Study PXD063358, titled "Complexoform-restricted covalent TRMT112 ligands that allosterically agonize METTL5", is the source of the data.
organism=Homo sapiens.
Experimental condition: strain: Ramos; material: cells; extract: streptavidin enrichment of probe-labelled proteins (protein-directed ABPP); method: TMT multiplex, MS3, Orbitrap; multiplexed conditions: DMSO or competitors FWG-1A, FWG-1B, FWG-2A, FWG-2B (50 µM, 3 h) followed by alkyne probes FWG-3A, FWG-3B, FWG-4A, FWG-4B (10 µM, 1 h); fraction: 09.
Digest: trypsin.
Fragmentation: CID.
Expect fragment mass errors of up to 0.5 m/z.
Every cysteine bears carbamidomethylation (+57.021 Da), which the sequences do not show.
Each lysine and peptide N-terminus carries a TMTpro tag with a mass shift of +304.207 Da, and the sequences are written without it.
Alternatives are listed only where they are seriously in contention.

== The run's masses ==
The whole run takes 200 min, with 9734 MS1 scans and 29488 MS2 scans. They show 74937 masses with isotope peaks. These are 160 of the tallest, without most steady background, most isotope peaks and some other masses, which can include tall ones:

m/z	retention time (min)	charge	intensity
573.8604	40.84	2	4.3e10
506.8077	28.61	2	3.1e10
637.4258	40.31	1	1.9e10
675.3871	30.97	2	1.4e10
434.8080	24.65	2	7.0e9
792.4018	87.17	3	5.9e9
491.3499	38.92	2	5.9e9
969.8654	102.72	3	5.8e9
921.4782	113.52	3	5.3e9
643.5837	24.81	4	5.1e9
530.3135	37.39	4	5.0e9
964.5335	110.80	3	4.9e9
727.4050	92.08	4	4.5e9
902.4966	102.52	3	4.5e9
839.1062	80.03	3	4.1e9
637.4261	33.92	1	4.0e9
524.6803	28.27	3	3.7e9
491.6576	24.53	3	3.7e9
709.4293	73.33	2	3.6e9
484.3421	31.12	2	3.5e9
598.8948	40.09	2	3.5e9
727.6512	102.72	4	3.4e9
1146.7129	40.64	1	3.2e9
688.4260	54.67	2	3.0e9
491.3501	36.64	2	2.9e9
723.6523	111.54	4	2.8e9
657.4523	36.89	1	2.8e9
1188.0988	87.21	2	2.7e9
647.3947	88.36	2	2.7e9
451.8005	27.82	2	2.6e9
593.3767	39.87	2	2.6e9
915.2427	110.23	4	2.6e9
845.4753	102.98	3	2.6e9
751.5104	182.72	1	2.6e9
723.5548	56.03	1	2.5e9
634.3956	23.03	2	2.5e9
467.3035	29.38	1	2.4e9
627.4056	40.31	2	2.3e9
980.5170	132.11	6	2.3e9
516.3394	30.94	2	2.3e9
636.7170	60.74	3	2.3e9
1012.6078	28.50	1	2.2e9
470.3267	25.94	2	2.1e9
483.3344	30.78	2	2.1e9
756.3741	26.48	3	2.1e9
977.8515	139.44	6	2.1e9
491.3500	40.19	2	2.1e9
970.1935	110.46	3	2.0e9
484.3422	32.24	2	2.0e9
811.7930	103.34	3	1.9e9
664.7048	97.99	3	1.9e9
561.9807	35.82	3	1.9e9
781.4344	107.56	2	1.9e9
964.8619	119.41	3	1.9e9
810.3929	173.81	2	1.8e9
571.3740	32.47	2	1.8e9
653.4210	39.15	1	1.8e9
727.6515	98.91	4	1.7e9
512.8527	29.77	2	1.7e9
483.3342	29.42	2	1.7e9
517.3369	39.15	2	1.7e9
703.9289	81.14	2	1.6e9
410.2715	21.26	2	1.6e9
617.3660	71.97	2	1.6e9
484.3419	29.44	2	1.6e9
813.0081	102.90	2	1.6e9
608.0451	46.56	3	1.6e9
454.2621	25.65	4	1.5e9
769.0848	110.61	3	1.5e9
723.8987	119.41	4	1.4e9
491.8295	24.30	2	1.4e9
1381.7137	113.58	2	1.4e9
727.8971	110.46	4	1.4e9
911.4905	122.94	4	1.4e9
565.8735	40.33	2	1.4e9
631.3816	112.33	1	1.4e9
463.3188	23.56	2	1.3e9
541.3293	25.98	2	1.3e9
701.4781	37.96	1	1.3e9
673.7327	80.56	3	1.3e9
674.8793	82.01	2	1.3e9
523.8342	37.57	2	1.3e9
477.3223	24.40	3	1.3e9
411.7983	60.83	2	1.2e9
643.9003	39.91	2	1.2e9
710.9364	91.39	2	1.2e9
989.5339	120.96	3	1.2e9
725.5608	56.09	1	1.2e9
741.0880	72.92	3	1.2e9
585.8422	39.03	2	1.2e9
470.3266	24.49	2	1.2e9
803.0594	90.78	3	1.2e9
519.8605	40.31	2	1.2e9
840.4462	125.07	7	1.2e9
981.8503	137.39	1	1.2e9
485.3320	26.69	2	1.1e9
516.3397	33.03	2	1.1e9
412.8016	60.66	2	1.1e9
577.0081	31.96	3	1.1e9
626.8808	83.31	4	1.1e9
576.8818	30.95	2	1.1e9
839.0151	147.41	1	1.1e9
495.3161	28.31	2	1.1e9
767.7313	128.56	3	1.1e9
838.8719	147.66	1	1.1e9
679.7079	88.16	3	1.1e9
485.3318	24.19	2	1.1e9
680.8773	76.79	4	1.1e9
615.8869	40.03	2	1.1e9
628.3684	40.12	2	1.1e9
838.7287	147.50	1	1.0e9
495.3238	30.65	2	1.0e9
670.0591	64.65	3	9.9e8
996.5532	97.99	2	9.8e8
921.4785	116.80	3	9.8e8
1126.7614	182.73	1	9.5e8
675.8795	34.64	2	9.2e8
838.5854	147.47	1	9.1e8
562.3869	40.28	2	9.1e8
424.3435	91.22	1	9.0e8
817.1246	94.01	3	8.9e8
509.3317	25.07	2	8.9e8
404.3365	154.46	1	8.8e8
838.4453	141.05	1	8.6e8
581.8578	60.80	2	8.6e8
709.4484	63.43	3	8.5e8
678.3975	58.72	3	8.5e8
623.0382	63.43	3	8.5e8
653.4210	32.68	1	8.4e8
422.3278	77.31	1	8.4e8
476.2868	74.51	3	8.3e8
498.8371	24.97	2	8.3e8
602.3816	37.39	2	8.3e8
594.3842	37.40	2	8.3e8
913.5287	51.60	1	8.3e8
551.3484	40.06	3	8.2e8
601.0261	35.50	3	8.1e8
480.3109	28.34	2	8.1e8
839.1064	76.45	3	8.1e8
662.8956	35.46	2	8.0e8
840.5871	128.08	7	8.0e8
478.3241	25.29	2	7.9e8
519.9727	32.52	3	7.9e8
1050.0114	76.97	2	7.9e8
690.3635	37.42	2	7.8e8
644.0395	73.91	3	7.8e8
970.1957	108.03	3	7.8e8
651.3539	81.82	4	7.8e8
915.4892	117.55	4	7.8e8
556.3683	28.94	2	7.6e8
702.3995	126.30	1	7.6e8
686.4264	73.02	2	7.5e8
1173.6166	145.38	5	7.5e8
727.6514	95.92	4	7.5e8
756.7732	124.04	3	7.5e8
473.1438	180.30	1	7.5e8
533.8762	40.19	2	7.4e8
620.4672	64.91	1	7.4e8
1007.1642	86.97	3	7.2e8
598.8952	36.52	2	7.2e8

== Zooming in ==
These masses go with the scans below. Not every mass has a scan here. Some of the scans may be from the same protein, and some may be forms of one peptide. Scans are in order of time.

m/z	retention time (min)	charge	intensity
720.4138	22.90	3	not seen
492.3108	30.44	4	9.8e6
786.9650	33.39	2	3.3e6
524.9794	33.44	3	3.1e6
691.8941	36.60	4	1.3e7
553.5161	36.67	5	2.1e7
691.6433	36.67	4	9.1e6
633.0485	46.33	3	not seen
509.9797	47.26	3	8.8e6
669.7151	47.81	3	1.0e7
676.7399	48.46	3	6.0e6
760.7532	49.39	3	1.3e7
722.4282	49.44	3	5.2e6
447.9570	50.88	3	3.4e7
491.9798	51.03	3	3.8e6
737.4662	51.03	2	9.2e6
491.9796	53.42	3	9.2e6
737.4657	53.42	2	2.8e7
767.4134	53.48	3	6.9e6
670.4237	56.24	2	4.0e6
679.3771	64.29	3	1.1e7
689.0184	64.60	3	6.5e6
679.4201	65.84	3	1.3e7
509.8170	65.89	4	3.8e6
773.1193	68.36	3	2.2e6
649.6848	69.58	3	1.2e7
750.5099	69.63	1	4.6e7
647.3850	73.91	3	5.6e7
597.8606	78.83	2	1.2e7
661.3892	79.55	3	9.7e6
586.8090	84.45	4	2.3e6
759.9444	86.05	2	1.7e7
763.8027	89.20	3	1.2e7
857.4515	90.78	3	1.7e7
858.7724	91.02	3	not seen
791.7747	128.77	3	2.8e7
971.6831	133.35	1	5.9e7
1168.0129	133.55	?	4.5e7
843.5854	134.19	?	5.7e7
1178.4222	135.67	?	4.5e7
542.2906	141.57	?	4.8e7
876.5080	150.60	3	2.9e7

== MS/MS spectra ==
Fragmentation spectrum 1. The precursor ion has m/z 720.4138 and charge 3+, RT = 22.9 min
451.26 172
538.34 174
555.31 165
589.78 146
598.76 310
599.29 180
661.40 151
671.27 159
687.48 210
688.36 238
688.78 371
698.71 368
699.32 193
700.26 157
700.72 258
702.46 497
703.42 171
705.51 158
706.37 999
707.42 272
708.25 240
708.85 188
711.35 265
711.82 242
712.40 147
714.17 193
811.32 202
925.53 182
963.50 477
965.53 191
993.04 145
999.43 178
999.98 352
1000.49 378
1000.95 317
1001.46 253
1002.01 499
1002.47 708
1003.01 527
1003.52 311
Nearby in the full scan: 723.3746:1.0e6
Best candidate: SKTPSSPCPASK
Chance of being right: 99%
Fragment ions:
* 451.26 = y1
* 538.34 = y2
* 706.37 = y4
* 963.50 = y6
* 925.53 = b3
* 555.31 = b5(2+)
* 598.76 = b6(2+)
* 811.32 = b10(2+)
* 688.36 = y4-18
* 707.42 = y4+i

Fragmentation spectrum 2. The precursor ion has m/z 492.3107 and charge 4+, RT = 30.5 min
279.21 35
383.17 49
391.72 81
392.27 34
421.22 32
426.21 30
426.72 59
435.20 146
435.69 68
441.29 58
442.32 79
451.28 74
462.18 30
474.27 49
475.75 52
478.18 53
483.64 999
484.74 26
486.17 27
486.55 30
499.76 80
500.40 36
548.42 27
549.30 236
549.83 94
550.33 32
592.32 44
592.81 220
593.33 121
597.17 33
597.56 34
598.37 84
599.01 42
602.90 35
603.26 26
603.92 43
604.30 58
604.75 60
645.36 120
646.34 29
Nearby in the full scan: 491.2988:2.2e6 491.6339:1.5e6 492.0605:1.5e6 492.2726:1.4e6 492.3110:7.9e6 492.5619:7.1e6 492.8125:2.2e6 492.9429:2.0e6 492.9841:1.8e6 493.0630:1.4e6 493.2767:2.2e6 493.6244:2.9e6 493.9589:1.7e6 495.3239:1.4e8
Best candidate: ILNHSVDKK
Chance of being right: 90%
Other candidates: IINHSVDKK - 10%
The I/L forms fit the peaks equally well.
Fragment ions (best match):
* 451.28 = y1
* 499.76 = y3(2+)
* 549.30 = y4(2+)
* 592.81 = y5(2+)
* 645.36 = b3
* 391.72 = b4(2+)
* 435.20 = b5(2+)
* 646.34 = b3+i

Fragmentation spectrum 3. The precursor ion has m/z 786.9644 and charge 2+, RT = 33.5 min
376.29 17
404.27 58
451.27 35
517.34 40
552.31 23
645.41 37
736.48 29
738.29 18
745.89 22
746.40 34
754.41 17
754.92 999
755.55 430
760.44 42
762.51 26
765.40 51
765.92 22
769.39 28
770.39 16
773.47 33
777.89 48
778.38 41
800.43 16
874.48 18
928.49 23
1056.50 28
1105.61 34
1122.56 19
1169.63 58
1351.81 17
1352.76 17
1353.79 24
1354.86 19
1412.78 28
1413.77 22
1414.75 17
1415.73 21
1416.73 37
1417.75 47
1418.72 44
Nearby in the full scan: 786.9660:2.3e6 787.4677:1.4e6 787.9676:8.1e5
Best candidate: VLQQTM(ox)TK
Chance of being right: 99%
Fragment ions:
* 451.27 = y1
* 552.31 = y2
* 928.49 = y5
* 1056.50 = y6
* 1169.63 = y7
* 404.27 = b1
* 517.34 = b2
* 645.41 = b3
* 773.47 = b4
* 874.48 = b5
* 1122.56 = b7
* 755.55 = b4-18
* 1105.61 = b7-17
* 376.29 = a1
* 777.89 = precursor-18(2+)

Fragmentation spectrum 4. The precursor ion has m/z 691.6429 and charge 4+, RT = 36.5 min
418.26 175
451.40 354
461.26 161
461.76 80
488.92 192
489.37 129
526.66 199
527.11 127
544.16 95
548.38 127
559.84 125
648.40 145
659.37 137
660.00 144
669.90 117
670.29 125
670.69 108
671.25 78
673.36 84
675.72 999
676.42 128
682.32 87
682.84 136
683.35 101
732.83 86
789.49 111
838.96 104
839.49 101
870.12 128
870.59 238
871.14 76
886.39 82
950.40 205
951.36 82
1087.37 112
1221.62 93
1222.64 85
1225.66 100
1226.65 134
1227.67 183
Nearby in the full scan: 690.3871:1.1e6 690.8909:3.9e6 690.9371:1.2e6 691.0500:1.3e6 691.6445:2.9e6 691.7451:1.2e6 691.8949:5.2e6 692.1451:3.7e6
Best candidate: ALKPPHVILVHGEQNEM(ox)AR
Chance of being right: 90%
Fragment ions:
* 950.40 = y8
* 1087.37 = y9
* 544.16 = y9(2+)
* 489.37 = b2
* 461.76 = b3(2+)
* 676.42 = b7(2+)
* 451.40 = b7(3+)
* 789.49 = b9(2+)
* 838.96 = b10(2+)
* 559.84 = b10(3+)
* 951.36 = y8+i

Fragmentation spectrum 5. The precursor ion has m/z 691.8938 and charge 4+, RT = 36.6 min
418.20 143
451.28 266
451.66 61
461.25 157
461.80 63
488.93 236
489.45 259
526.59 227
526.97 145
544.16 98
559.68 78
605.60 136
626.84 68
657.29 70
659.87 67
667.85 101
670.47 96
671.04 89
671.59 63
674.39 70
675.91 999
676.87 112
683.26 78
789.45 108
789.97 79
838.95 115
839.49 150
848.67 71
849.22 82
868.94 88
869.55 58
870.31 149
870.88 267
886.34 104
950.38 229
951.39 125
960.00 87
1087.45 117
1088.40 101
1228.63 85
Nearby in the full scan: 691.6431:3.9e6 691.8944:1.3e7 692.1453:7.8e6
Best candidate: ALKPPHVILVHGEQNEM(ox)AR at M+1
Chance of being right: 99%
Fragment ions:
* 950.38 = y8
* 1087.45 = y9
* 544.16 = y9(2+)
* 489.45 = b2
* 626.84 = b6(2+)
* 789.45 = b9(2+)
* 526.97 = b9(3+)
* 839.49 = b10(2+)
* 605.60 = b11(3+)
* 461.25 = a2 or b3(2+)
* 951.39 = y8+i
* 1088.40 = y9+i

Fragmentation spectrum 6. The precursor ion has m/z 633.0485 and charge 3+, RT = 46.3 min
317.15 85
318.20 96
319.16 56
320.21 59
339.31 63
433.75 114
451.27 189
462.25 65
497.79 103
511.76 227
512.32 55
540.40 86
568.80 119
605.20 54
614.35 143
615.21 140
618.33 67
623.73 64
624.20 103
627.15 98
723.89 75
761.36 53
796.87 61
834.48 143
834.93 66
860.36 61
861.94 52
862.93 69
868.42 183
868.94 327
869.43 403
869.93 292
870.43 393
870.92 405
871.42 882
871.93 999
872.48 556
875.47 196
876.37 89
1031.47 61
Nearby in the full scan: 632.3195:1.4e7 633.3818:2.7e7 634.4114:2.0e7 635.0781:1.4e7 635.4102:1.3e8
Best candidate: KEGVGGFYK
Chance of being right: 90%
Fragment ions:
* 451.27 = y1
* 614.35 = y2
* 761.36 = y3
* 875.47 = y5
* 1031.47 = y7
* 433.75 = b2(2+)
* 462.25 = b3(2+)
* 511.76 = b4(2+)
* 540.40 = b5(2+)
* 568.80 = b6(2+)
* 723.89 = b8(2+)
* 627.15 = precursor-18(3+)
* 876.37 = y5+i

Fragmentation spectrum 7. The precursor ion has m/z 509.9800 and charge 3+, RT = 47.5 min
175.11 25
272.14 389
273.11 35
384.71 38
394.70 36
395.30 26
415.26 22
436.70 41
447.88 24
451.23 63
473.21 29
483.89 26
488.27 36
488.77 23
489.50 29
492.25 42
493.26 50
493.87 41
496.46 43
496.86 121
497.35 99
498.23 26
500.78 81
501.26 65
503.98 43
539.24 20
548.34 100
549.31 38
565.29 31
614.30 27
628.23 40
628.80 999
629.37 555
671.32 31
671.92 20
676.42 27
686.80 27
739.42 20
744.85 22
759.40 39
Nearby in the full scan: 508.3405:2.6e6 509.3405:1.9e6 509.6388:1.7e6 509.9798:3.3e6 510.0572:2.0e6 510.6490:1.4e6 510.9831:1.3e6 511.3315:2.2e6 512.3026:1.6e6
Best candidate: AGAAAILIRDPR
Chance of being right: 90%
Fragment ions:
* 175.11 = y1
* 272.14 = y2
* 548.34 = y10(2+)
* 759.40 = b6
* 628.80 = b10(2+)
* 415.26 = b2-18

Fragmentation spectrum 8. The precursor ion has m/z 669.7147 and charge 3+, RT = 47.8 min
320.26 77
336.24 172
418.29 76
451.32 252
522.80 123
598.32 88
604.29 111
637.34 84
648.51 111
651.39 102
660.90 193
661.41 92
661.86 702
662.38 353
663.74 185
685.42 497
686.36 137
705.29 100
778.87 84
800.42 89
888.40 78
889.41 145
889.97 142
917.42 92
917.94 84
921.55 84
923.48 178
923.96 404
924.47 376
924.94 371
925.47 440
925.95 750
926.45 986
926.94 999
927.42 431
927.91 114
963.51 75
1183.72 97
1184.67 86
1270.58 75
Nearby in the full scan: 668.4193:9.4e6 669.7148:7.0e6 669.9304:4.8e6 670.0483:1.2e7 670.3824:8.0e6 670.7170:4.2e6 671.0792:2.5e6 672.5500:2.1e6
Best candidate: KGSYYDSFK
Chance of being right: 99%
Fragment ions:
* 451.32 = y1
* 598.32 = y2
* 685.42 = y3
* 800.42 = y4
* 963.51 = y5
* 1270.58 = y8
* 522.80 = b4(2+)
* 604.29 = b5(2+)
* 661.86 = b6(2+)
* 705.29 = b7(2+)
* 778.87 = b8(2+)
* 663.74 = precursor-18(3+)
* 686.36 = y3+i

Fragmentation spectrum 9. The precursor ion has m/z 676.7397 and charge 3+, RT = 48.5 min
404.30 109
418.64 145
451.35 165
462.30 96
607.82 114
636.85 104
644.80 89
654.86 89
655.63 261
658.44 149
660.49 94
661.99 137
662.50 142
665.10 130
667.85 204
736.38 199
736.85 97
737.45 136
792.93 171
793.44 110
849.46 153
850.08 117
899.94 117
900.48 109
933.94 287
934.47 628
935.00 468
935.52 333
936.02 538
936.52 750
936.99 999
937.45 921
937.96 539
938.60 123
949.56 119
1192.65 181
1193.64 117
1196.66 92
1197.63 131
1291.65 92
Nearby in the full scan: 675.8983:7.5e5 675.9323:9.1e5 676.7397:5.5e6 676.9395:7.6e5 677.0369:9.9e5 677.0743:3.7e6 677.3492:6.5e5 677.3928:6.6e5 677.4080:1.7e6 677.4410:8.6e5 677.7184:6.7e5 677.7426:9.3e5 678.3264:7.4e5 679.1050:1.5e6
Best candidate: KVSYQEQIIVGR
Chance of being right: 90%
Fragment ions:
* 1192.65 = y10
* 1291.65 = y11
* 462.30 = b3(2+)
* 607.82 = b5(2+)
* 736.38 = b7(2+)
* 792.93 = b8(2+)
* 849.46 = b9(2+)
* 1196.66 = b5-18
* 1197.63 = b5-17
* 1193.64 = y10+i

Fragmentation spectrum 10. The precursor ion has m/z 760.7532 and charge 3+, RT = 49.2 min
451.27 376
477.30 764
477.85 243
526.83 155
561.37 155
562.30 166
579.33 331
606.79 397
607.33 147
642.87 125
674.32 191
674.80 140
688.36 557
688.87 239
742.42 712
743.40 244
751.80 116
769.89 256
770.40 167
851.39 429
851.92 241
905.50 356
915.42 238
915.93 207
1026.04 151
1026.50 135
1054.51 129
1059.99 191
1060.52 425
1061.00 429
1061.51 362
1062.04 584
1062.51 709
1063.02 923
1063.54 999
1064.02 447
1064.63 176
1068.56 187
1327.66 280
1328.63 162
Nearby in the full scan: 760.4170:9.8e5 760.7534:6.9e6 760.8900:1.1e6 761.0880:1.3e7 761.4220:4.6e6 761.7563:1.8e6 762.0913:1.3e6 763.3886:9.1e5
Best candidate: KTDVCYYYQK
Chance of being right: 99%
Fragment ions:
* 451.27 = y1
* 579.33 = y2
* 742.42 = y3
* 905.50 = y4
* 1068.56 = y5
* 1327.66 = y7
* 477.30 = b3(2+)
* 526.83 = b4(2+)
* 606.79 = b5(2+)
* 688.36 = b6(2+)
* 769.89 = b7(2+)
* 851.39 = b8(2+)
* 915.42 = b9(2+)
* 561.37 = y2-18
* 562.30 = y2-17
* 743.40 = y3+i
* 1328.63 = y7+i

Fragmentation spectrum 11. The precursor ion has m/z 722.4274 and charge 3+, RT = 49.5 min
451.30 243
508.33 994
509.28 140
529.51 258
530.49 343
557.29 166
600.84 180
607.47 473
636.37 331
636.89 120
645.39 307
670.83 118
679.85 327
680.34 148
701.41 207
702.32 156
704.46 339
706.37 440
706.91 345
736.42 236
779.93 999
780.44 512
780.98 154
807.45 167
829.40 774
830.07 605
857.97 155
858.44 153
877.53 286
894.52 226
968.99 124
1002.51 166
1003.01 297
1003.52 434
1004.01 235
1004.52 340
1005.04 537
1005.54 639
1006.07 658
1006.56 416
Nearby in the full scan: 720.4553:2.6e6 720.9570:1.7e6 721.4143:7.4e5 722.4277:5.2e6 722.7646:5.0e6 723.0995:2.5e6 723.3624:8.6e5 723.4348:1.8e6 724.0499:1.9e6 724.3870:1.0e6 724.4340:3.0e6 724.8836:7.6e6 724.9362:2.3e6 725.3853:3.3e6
Best candidate: KASFASASAEVGK
Chance of being right: 99%
Fragment ions:
* 451.30 = y1
* 508.33 = y2
* 607.47 = y3
* 736.42 = y4
* 807.45 = y5
* 894.52 = y6
* 557.29 = b5(2+)
* 600.84 = b6(2+)
* 680.34 = b8(2+)
* 779.93 = b10(2+)
* 829.40 = b11(2+)
* 857.97 = b12(2+)
* 877.53 = b3-18 or y6-17
* 509.28 = y2+i

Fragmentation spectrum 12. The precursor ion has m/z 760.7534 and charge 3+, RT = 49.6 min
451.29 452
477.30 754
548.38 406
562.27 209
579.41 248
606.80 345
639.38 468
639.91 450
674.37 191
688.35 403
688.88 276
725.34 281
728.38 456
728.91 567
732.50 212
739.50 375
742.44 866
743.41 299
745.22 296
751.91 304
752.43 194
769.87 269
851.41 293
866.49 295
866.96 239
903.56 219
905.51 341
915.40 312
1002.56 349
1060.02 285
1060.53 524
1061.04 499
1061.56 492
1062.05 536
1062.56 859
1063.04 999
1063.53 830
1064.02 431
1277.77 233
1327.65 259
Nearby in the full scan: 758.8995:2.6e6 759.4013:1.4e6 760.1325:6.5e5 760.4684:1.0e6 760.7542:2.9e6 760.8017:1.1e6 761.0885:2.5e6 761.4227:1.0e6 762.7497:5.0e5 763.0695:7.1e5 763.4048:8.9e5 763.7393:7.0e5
Same precursor as scan 10 and at about the same time. Recurring here: scan 10's b7(2+), b8(2+), b9(2+), y1, y2, y3, y4 and y7.
Best candidate: KTDVCYYYQK
Chance of being right: 99%
Fragment ions:
* 451.29 = y1
* 579.41 = y2
* 742.44 = y3
* 905.51 = y4
* 1327.65 = y7
* 477.30 = b3(2+)
* 606.80 = b5(2+)
* 688.35 = b6(2+)
* 769.87 = b7(2+)
* 851.41 = b8(2+)
* 915.40 = b9(2+)
* 562.27 = y2-17
* 725.34 = y3-17
* 743.41 = y3+i

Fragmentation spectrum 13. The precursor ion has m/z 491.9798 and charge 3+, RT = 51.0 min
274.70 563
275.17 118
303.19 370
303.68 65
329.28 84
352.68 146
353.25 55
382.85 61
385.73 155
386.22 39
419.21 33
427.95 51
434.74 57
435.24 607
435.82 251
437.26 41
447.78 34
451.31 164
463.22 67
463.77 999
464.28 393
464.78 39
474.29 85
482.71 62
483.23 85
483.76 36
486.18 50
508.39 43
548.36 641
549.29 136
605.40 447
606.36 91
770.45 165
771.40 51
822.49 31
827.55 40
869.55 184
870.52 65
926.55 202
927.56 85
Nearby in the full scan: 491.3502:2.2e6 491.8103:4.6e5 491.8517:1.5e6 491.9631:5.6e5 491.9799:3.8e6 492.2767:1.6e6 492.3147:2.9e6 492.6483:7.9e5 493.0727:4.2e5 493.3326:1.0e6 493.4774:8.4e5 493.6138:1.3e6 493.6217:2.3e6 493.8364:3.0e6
Best candidate: TGPPLVGPK
Chance of being right: 99%
Fragment ions:
* 451.31 = y1
* 548.36 = y2
* 274.70 = y2(2+)
* 605.40 = y3
* 303.19 = y3(2+)
* 352.68 = y4(2+)
* 463.22 = b2
* 329.28 = b4(2+)
* 770.45 = b5
* 385.73 = b5(2+)
* 869.55 = b6
* 926.55 = b7
* 463.77 = b7(2+)
* 435.24 = a2 or b6(2+)
* 549.29 = y2+i
* 606.36 = y3+i
* 771.40 = b5+i
* 870.52 = b6+i
* 927.56 = b7+i

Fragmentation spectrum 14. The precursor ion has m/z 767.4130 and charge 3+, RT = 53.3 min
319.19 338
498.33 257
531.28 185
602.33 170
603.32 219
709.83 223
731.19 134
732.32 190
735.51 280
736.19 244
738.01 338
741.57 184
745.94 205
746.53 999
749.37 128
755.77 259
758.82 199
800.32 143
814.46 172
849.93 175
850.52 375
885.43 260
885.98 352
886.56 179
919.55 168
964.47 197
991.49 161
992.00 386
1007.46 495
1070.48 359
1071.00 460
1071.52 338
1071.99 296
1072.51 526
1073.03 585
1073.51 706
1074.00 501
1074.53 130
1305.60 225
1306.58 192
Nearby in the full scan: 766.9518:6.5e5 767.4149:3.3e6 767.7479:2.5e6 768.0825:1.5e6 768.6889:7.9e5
Best candidate: GNSKPLSCFVAPDSGR
Chance of being right: 90%
Fragment ions:
* 319.19 = y3
* 531.28 = y5
* 602.33 = y6
* 1305.60 = y12
* 498.33 = b4(2+)
* 800.32 = b9(2+)
* 849.93 = b10(2+)
* 885.98 = b11(2+)
* 992.00 = b13(2+)
* 603.32 = b6(2+) or y14-18(3+)
* 1306.58 = y12+i

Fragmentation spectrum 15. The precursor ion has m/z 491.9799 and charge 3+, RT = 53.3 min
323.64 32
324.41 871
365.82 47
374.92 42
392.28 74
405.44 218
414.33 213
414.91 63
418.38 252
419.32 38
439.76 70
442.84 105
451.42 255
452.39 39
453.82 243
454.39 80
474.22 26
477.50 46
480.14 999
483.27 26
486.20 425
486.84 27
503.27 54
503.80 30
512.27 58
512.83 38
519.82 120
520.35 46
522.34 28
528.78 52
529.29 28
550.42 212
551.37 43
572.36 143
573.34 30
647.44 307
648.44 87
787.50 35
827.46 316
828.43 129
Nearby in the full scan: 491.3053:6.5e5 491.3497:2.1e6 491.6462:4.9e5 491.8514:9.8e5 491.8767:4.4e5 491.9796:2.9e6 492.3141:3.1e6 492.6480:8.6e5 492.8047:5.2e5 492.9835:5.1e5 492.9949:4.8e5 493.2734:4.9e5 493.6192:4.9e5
Best candidate: IPGPGTPVK
Chance of being right: 99%
Fragment ions:
* 451.42 = y1
* 550.42 = y2
* 647.44 = y3
* 324.41 = y3(2+)
* 374.92 = y4(2+)
* 480.14 = y7(2+)
* 528.78 = y8(2+)
* 418.38 = b1
* 572.36 = b3
* 827.46 = b6
* 414.33 = b6(2+)
* 512.27 = b8(2+)
* 787.50 = y5-18
* 442.84 = y6-18(2+)
* 519.82 = y8-18(2+)
* 405.44 = b6-18(2+)
* 453.82 = b7-18(2+)
* 486.20 = precursor-18(3+)
* 419.32 = b1+i
* 452.39 = y1+i
* 551.37 = y2+i
* 573.34 = b3+i
* 648.44 = y3+i
* 828.43 = b6+i

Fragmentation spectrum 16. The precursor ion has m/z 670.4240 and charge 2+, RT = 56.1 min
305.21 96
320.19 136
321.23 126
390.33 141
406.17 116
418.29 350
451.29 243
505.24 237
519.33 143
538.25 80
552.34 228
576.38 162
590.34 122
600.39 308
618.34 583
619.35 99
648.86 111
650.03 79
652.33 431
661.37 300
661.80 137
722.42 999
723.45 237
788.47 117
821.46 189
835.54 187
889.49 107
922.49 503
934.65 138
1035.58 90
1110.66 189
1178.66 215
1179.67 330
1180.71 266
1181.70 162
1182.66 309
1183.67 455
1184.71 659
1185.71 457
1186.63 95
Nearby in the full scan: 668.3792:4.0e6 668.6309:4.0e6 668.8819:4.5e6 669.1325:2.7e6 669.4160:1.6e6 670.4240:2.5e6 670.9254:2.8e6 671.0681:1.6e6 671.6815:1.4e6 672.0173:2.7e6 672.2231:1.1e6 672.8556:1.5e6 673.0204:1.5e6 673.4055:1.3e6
Best candidate: LSLPSSK
Chance of being right: 98%
Fragment ions:
* 451.29 = y1
* 538.25 = y2
* 722.42 = y4
* 835.54 = y5
* 922.49 = y6
* 418.29 = b1
* 505.24 = b2
* 618.34 = b3
* 889.49 = b6
* 600.39 = b3-18
* 390.33 = a1
* 590.34 = a3
* 661.37 = precursor-18(2+)
* 619.35 = b3+i
* 723.45 = y4+i

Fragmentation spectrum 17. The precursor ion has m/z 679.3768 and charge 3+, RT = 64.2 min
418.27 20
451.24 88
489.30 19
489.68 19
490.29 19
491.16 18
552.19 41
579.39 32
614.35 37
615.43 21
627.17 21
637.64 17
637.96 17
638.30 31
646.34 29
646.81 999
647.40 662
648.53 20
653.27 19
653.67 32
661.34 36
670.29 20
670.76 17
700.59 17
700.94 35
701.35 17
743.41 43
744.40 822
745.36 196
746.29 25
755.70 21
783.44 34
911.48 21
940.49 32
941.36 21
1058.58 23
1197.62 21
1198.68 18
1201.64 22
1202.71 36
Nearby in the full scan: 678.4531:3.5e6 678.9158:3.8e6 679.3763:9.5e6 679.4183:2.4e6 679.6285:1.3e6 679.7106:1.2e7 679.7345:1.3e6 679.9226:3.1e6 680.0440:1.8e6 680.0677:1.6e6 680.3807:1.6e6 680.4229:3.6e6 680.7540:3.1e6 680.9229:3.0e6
Best candidate: LNPDPHFQGFQK
Chance of being right: 99%
Fragment ions:
* 451.24 = y1
* 579.39 = y2
* 783.44 = y4
* 911.48 = y5
* 1058.58 = y6
* 646.81 = y8(2+)
* 418.27 = b1
* 744.40 = b4
* 745.36 = b4+i

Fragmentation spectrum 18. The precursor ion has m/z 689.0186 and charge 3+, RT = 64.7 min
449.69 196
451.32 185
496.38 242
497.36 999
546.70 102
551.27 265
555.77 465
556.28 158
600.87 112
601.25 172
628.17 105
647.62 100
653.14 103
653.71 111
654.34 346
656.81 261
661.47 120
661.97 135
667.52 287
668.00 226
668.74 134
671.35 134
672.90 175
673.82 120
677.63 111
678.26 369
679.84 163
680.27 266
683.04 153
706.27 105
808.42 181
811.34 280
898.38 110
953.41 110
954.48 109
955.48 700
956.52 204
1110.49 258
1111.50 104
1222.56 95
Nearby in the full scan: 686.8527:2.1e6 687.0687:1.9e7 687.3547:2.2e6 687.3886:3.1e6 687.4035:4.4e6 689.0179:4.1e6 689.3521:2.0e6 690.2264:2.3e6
Best candidate: FTTPGFPDSPYPAHAR
Chance of being right: 90%
Fragment ions:
* 551.27 = y5
* 811.34 = y7
* 898.38 = y8
* 449.69 = y8(2+)
* 1110.49 = y10
* 555.77 = y10(2+)
* 706.27 = y13(2+)
* 654.34 = b3
* 808.42 = b5
* 955.48 = b6
* 667.52 = b10-18(2+)
* 683.04 = precursor-18(3+)
* 956.52 = b6+i
* 1111.50 = y10+i

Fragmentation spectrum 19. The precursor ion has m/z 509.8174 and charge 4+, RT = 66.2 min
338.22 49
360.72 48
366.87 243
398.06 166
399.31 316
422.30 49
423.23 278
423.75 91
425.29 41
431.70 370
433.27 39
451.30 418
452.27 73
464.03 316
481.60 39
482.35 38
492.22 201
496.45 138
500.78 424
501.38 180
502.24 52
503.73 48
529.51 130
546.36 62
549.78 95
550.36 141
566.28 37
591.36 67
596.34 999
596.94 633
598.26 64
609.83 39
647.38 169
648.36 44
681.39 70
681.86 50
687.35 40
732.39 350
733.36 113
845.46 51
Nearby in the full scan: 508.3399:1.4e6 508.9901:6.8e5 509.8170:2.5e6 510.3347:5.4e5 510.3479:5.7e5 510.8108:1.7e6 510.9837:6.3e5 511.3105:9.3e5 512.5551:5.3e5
Best candidate: GALEGLPRPPPPVK
Chance of being right: 99%
Fragment ions:
* 451.30 = y1
* 550.36 = y2
* 647.38 = y3
* 596.34 = y8(2+)
* 398.06 = y8(3+)
* 681.39 = y10(2+)
* 546.36 = b3
* 732.39 = b5
* 366.87 = b5(2+)
* 845.46 = b6
* 423.23 = b6(2+)
* 549.78 = b8(2+)
* 598.26 = b9(2+)
* 452.27 = y1+i
* 648.36 = y3+i
* 733.36 = b5+i

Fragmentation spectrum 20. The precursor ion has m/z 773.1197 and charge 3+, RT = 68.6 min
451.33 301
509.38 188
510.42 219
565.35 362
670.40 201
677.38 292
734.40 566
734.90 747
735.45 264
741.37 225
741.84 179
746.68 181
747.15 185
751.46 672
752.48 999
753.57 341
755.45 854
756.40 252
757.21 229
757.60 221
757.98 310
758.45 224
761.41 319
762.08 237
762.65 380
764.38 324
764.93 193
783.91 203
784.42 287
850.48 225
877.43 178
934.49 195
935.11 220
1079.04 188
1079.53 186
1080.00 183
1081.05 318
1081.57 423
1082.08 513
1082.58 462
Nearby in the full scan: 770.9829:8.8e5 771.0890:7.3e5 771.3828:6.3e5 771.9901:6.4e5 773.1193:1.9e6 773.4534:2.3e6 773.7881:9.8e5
Best candidate: AKPEASFQVWNK
Chance of being right: 99%
Fragment ions:
* 451.33 = y1
* 565.35 = y2
* 751.46 = y3
* 850.48 = y4
* 755.45 = y10(2+)
* 670.40 = b7(2+)
* 734.90 = b8(2+)
* 784.42 = b9(2+)
* 934.49 = b11(2+)
* 877.43 = b10(2+) or a3

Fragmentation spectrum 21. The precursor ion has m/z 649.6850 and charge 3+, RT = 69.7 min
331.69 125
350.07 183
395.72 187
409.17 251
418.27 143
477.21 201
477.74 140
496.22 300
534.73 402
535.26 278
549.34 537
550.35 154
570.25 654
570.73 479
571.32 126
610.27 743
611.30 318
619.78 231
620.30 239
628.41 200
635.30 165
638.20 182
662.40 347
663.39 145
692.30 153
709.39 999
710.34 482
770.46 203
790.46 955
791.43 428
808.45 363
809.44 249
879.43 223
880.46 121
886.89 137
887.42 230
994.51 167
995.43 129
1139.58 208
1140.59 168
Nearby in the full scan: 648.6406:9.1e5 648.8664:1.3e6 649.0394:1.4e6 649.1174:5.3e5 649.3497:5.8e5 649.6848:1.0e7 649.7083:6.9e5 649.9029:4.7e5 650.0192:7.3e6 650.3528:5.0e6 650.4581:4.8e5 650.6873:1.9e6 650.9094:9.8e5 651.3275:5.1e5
Best candidate: LMLQYDAVVNSPHR
Chance of being right: 99%
Fragment ions:
* 409.17 = y3
* 496.22 = y4
* 610.27 = y5
* 709.39 = y6
* 808.45 = y7
* 879.43 = y8
* 994.51 = y9
* 418.27 = b1
* 549.34 = b2
* 662.40 = b3
* 331.69 = b3(2+)
* 790.46 = b4
* 477.21 = b5(2+)
* 534.73 = b6(2+)
* 1139.58 = b7
* 570.25 = b7(2+)
* 620.30 = b8(2+)
* 887.42 = b13(2+)
* 692.30 = y6-17
* 395.72 = y7-18(2+) or b4(2+)
* 550.35 = b2+i
* 611.30 = y5+i
* 663.39 = b3+i
* 710.34 = y6+i
* 791.43 = b4+i
* 880.46 = y8+i
* 995.43 = y9+i
* 1140.59 = b7+i

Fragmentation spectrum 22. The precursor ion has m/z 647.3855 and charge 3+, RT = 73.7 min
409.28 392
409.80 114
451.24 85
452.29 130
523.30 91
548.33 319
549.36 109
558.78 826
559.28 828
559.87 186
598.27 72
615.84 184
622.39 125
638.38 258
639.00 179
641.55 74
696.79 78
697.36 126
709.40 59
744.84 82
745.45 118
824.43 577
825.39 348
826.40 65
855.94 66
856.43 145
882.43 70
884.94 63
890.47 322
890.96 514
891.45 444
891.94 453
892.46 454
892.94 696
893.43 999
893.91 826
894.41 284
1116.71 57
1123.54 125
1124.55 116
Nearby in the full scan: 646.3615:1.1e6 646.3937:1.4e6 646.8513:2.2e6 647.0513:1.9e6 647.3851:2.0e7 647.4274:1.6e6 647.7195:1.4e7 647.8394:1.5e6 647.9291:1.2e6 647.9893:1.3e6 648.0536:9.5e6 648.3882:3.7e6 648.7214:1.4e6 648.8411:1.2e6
Best candidate: FAVSDGLELRPK
Chance of being right: 99%
Fragment ions:
* 451.24 = y1
* 548.33 = y2
* 409.28 = y4(2+)
* 1116.71 = y7
* 559.28 = y7(2+)
* 744.84 = y11(2+)
* 452.29 = b1
* 523.30 = b2
* 622.39 = b3
* 824.43 = b5
* 1123.54 = b8
* 697.36 = b10(2+)
* 641.55 = precursor-18(3+)
* 549.36 = y2+i
* 825.39 = b5+i

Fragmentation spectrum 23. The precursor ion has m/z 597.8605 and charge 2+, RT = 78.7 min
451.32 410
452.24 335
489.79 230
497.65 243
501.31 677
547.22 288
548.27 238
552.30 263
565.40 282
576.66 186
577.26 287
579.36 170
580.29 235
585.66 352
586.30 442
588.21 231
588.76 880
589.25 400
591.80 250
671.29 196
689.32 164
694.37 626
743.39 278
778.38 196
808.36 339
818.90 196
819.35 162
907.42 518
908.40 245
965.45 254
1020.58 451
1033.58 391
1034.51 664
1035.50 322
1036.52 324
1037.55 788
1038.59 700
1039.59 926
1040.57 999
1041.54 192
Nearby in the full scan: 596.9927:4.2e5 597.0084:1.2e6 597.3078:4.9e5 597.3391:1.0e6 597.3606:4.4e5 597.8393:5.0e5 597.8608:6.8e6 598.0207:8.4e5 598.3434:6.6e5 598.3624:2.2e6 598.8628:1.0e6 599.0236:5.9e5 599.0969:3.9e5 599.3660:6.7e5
Best candidate: unidentified

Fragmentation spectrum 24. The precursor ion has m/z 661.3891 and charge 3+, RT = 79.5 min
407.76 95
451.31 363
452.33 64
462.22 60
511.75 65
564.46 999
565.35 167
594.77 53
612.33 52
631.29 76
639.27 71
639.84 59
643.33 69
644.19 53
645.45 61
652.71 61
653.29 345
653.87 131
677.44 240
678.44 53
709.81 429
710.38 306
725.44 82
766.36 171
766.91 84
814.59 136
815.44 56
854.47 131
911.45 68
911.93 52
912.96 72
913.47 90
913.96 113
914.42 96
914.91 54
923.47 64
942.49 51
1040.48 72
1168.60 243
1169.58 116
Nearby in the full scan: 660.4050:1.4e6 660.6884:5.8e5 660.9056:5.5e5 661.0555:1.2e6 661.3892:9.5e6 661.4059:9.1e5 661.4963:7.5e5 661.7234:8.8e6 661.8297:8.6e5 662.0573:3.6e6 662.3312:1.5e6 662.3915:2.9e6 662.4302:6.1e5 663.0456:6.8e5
Best candidate: SGYIESVQHILK
Chance of being right: 99%
Fragment ions:
* 451.31 = y1
* 564.46 = y2
* 677.44 = y3
* 814.59 = y4
* 407.76 = y4(2+)
* 942.49 = y5
* 612.33 = b3
* 725.44 = b4
* 854.47 = b5
* 1040.48 = b7
* 1168.60 = b8
* 653.29 = b9(2+)
* 709.81 = b10(2+)
* 766.36 = b11(2+)
* 923.47 = b6-18
* 462.22 = b6-18(2+)
* 511.75 = b7-18(2+)
* 913.47 = a6
* 452.33 = y1+i
* 565.35 = y2+i
* 678.44 = y3+i
* 815.44 = y4+i
* 1169.58 = b8+i

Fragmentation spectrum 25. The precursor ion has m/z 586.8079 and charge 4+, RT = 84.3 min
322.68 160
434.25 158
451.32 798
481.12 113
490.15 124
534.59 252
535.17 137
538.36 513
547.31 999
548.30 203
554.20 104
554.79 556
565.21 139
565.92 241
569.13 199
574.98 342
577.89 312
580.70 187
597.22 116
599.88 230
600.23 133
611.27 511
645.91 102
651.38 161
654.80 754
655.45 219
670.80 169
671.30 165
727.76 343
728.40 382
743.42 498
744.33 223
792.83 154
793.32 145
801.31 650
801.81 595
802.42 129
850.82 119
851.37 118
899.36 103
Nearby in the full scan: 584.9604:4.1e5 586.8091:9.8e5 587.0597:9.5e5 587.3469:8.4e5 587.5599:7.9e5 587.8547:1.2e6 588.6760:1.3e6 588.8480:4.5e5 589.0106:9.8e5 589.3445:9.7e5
Best candidate: EIPVFNFTIHEIHCQR
Chance of being right: 99%
Fragment ions:
* 600.23 = y4
* 490.15 = y7(2+)
* 597.22 = y9(2+)
* 670.80 = y10(2+)
* 727.76 = y11(2+)
* 801.31 = y12(2+)
* 850.82 = y13(2+)
* 899.36 = y14(2+)
* 434.25 = b1
* 547.31 = b2
* 743.42 = b4
* 548.30 = b2+i
* 744.33 = b4+i

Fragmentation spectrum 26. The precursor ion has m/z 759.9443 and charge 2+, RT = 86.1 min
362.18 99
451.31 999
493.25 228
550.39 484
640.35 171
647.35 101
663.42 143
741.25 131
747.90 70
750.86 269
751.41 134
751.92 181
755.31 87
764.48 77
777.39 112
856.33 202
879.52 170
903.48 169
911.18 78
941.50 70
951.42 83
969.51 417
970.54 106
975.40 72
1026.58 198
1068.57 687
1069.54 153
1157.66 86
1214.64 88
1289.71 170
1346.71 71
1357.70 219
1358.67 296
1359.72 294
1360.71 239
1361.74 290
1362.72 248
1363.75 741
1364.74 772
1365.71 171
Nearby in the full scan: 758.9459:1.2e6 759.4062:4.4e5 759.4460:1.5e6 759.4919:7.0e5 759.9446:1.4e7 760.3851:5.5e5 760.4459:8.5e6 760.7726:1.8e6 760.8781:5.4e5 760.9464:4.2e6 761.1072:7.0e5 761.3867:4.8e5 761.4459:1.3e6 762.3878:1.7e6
Best candidate: GMFDTLVK
Chance of being right: 99%
Fragment ions:
* 451.31 = y1
* 550.39 = y2
* 663.42 = y3
* 764.48 = y4
* 879.52 = y5
* 1026.58 = y6
* 1157.66 = y7
* 362.18 = b1
* 493.25 = b2
* 640.35 = b3
* 755.31 = b4
* 856.33 = b5
* 969.51 = b6
* 1068.57 = b7
* 951.42 = b6-18
* 941.50 = a6
* 750.86 = precursor-18(2+)
* 970.54 = b6+i
* 1069.54 = b7+i

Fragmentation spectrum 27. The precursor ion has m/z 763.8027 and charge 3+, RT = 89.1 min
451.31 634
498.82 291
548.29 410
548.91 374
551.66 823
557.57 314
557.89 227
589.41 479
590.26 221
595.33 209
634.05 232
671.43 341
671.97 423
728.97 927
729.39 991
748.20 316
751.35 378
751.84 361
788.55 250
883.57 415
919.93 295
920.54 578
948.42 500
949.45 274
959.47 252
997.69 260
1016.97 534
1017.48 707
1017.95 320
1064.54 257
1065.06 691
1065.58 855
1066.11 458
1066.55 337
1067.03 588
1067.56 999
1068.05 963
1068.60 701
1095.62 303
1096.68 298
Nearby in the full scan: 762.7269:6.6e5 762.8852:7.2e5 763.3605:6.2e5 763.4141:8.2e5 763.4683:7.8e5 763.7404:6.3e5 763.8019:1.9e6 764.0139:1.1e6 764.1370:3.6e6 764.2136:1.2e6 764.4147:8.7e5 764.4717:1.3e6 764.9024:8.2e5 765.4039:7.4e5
Best candidate: ATLENDFVVLKK
Chance of being right: 99%
Fragment ions:
* 451.31 = y1
* 883.57 = y2
* 498.82 = y3(2+)
* 671.43 = y6(2+)
* 729.39 = y7(2+)
* 948.42 = b6
* 548.29 = b7(2+)
* 920.54 = b11(2+)
* 1095.62 = y4 or b7
* 949.45 = b6+i

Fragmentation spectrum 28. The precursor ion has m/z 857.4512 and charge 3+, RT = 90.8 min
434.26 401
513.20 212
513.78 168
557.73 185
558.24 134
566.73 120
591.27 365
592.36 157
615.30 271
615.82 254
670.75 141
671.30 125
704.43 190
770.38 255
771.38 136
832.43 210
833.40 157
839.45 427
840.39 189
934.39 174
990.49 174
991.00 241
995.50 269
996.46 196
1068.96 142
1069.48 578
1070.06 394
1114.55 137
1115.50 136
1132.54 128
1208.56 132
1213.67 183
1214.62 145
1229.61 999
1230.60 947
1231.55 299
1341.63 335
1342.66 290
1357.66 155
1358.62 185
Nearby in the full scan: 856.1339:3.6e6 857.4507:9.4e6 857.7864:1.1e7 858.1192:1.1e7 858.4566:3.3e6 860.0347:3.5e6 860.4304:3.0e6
Best candidate: EPPAASWAVQPHYQLPTAFR
Chance of being right: 99%
Fragment ions:
* 591.27 = y5
* 704.43 = y6
* 832.43 = y7
* 995.50 = y8
* 1132.54 = y9
* 566.73 = y9(2+)
* 1229.61 = y10
* 615.30 = y10(2+)
* 1357.66 = y11
* 1069.48 = y19(2+)
* 434.26 = b1
* 770.38 = b5
* 1114.55 = b8
* 1213.67 = b9
* 1341.63 = b10
* 934.39 = b14(2+)
* 991.00 = b15(2+)
* 839.45 = b6-18
* 592.36 = y5+i
* 771.38 = b5+i
* 840.39 = b6-18+i
* 996.46 = y8+i
* 1214.62 = b9+i
* 1230.60 = y10+i
* 1342.66 = b10+i

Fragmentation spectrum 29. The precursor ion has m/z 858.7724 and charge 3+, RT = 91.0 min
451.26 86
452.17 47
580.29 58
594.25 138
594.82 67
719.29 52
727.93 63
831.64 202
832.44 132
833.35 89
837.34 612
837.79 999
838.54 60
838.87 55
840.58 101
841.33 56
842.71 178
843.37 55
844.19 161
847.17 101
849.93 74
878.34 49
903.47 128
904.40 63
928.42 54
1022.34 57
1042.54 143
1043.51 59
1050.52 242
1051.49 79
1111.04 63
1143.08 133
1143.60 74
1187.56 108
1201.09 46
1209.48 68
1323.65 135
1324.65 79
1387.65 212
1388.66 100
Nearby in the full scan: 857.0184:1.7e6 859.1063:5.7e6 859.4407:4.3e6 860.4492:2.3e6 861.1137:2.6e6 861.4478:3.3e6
Best candidate: GVNWAAFHPTM(ox)PLIVSGADDR
Chance of being right: 90%
Fragment ions:
* 719.29 = y7
* 1042.54 = y10
* 1387.65 = y13
* 903.47 = b6
* 1050.52 = b7
* 1187.56 = b8
* 594.25 = b8(2+)
* 1143.08 = b19(2+)
* 1201.09 = b20(2+)
* 832.44 = y8 or b5
* 904.40 = b6+i
* 1043.51 = y10+i
* 1051.49 = b7+i
* 1388.66 = y13+i

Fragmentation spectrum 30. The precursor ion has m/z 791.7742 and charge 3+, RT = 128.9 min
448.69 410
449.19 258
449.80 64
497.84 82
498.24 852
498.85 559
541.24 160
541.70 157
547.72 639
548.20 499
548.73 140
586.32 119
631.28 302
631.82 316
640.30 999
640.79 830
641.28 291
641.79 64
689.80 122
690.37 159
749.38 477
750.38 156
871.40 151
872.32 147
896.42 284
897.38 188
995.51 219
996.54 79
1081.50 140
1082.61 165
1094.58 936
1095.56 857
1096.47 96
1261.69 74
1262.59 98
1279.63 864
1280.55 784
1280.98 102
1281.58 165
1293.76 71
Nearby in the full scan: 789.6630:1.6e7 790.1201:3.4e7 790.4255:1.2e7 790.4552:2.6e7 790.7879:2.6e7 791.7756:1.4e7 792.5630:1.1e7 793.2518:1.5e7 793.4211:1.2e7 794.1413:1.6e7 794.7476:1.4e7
Best candidate: LPAYFVVPTPLPEENVQR
Chance of being right: 90%
Fragment ions:
* 871.40 = y7
* 1081.50 = y9
* 541.24 = y9(2+)
* 1279.63 = y11
* 640.30 = y11(2+)
* 690.37 = y12(2+)
* 586.32 = b3
* 749.38 = b4
* 896.42 = b5
* 448.69 = b5(2+)
* 995.51 = b6
* 1094.58 = b7
* 547.72 = b7(2+)
* 498.24 = y4-18
* 1261.69 = y11-18
* 1262.59 = y11-17
* 750.38 = b4+i
* 897.38 = b5+i
* 996.54 = b6+i
* 1280.55 = y11+i

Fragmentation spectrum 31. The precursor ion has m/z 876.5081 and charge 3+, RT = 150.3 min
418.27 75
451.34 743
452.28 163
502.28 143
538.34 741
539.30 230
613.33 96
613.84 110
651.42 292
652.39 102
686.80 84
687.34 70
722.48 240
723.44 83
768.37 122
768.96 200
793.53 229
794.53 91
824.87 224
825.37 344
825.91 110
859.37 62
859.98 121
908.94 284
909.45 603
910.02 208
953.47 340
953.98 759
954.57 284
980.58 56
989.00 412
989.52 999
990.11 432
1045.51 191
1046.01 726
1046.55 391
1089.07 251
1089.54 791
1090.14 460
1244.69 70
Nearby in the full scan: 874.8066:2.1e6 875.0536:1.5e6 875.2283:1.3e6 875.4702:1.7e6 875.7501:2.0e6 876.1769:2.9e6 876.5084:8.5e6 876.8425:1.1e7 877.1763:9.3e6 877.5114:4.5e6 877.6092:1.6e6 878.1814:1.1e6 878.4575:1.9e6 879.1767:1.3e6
Best candidate: LPEAQLSTVEYISVAALSK
Chance of being right: 90%
Fragment ions:
* 451.34 = y1
* 538.34 = y2
* 651.42 = y3
* 722.48 = y4
* 793.53 = y5
* 418.27 = b1
* 686.80 = b10(2+)
* 768.37 = b11(2+)
* 825.37 = b12(2+)
* 953.98 = b15(2+)
* 989.52 = b16(2+)
* 1046.01 = b17(2+)
* 1089.54 = b18(2+)
* 613.33 = b9-18(2+)
* 859.37 = b13-18(2+)
* 908.94 = b14-18(2+)
* 452.28 = y1+i
* 539.30 = y2+i
* 652.39 = y3+i
* 723.44 = y4+i
* 794.53 = y5+i

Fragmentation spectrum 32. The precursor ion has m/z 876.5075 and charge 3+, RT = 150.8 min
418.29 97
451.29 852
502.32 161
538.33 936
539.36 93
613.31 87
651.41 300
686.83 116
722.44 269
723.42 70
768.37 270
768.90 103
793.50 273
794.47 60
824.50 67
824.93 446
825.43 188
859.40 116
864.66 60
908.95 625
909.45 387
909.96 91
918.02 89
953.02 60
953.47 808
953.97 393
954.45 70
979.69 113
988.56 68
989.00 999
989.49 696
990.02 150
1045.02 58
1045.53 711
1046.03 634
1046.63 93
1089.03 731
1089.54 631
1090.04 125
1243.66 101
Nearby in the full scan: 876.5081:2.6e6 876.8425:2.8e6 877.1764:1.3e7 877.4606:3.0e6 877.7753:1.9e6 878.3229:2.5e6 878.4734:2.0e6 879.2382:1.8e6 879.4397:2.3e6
The same precursor as scan 31 and at about the same time. The peaks in common include scan 31's b11(2+), b12(2+), b17(2+), y1, y2, y3, y4 and y5.
Best candidate: LPEAQLSTVEYISVAALSK
Chance of being right: 90%
Fragment ions:
* 451.29 = y1
* 538.33 = y2
* 651.41 = y3
* 722.44 = y4
* 793.50 = y5
* 979.69 = y7
* 418.29 = b1
* 1243.66 = b9
* 686.83 = b10(2+)
* 768.37 = b11(2+)
* 824.93 = b12(2+)
* 918.02 = b14(2+)
* 953.47 = b15(2+)
* 989.00 = b16(2+)
* 1045.53 = b17(2+)
* 1089.03 = b18(2+)
* 613.31 = b9-18(2+)
* 859.40 = b13-18(2+)
* 908.95 = b14-18(2+)
* 539.36 = y2+i
* 723.42 = y4+i
* 794.47 = y5+i

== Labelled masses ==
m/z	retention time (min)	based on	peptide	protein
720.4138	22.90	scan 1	SKTPSSPCPASK	INCENP
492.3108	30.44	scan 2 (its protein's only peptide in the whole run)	ILNHSVDKK	CHD4 (or a close relative) (rests on one peptide)
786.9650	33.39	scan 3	VLQQTM(ox)TK	MGME1
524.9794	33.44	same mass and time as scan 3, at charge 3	VLQQTM(ox)TK	MGME1
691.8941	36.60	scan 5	ALKPPHVILVHGEQNEM(ox)AR at M+1	CPSF3
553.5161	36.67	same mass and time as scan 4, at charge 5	ALKPPHVILVHGEQNEM(ox)AR	CPSF3
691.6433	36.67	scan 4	ALKPPHVILVHGEQNEM(ox)AR	CPSF3
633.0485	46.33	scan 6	KEGVGGFYK	SLC25A32
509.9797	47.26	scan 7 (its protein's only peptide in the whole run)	AGAAAILIRDPR	IBA57 (rests on one peptide)
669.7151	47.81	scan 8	KGSYYDSFK	ST6GAL1
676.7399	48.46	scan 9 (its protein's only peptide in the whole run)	KVSYQEQIIVGR	PRR14L (rests on one peptide)
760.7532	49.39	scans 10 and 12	KTDVCYYYQK	ST6GAL1
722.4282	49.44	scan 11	KASFASASAEVGK	RRP8
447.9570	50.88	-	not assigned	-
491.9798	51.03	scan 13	TGPPLVGPK	RRP8
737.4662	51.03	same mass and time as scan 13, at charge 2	TGPPLVGPK	RRP8
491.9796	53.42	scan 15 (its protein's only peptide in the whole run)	IPGPGTPVK	SIT1 (rests on one peptide)
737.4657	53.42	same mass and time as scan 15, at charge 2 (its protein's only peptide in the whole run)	IPGPGTPVK	SIT1 (rests on one peptide)
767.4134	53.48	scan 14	GNSKPLSCFVAPDSGR	DENND1C
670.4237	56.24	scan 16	LSLPSSK	HJURP
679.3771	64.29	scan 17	LNPDPHFQGFQK	HJURP
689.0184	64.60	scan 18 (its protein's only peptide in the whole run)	FTTPGFPDSPYPAHAR	ST14 (rests on one peptide)
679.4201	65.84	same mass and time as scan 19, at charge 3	GALEGLPRPPPPVK	PM20D2
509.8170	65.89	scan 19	GALEGLPRPPPPVK	PM20D2
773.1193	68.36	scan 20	AKPEASFQVWNK	ST6GAL1
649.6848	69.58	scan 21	LMLQYDAVVNSPHR	SLC25A32
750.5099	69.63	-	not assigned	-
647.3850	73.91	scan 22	FAVSDGLELRPK	SLC25A32
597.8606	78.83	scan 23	not assigned	-
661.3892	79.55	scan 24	SGYIESVQHILK	MGME1
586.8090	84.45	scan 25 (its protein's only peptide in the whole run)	EIPVFNFTIHEIHCQR	TRAFD1 (rests on one peptide)
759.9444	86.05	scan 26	GMFDTLVK	SLC25A32
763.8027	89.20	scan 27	ATLENDFVVLKK	KRT78 (or a close relative), a contaminant
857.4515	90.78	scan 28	EPPAASWAVQPHYQLPTAFR	PM20D2
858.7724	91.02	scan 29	GVNWAAFHPTM(ox)PLIVSGADDR	COPA
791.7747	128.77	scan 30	LPAYFVVPTPLPEENVQR	MTMR12
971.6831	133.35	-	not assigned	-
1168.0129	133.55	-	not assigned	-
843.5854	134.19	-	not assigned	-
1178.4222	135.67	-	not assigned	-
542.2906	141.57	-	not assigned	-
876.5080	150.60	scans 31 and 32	LPEAQLSTVEYISVAALSK	SLC25A32

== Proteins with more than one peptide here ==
- Scans 3 and 24: 2 peptides of Mitochondrial genome maintenance exonuclease 1 (MGME1, Q9BQP7). These scans cover residues 136-143 and 203-214 of its 344 residues.
- Scans 6, 21, 22, 26, 31 and 32: 5 peptides of Solute carrier family 25 member 32 (SLC25A32, Q9H2D1). These scans cover residues 50-61, 148-161, 165-172, 217-235 and 272-280 of its 315 residues.
- Scans 8, 10, 12 and 20: 3 peptides of Beta-galactoside alpha-2,6-sialyltransferase 1 (ST6GAL1, P15907). These scans cover residues 31-39, 87-98 and 349-358 of its 406 residues.
- Scans 11 and 13: 2 peptides of Ribosomal RNA-processing protein 8 (RRP8, O43159). These scans cover residues 78-90 and 432-440 of its 456 residues.
- Scans 16 and 17: 2 peptides of Holliday junction recognition protein (HJURP, Q8NCD3). These scans cover residues 485-491 and 627-638 of its 748 residues.
- Scans 19 and 28: 2 peptides of Xaa-Arg dipeptidase (PM20D2, Q8IYS1). These scans cover residues 69-88 and 142-155 of its 436 residues.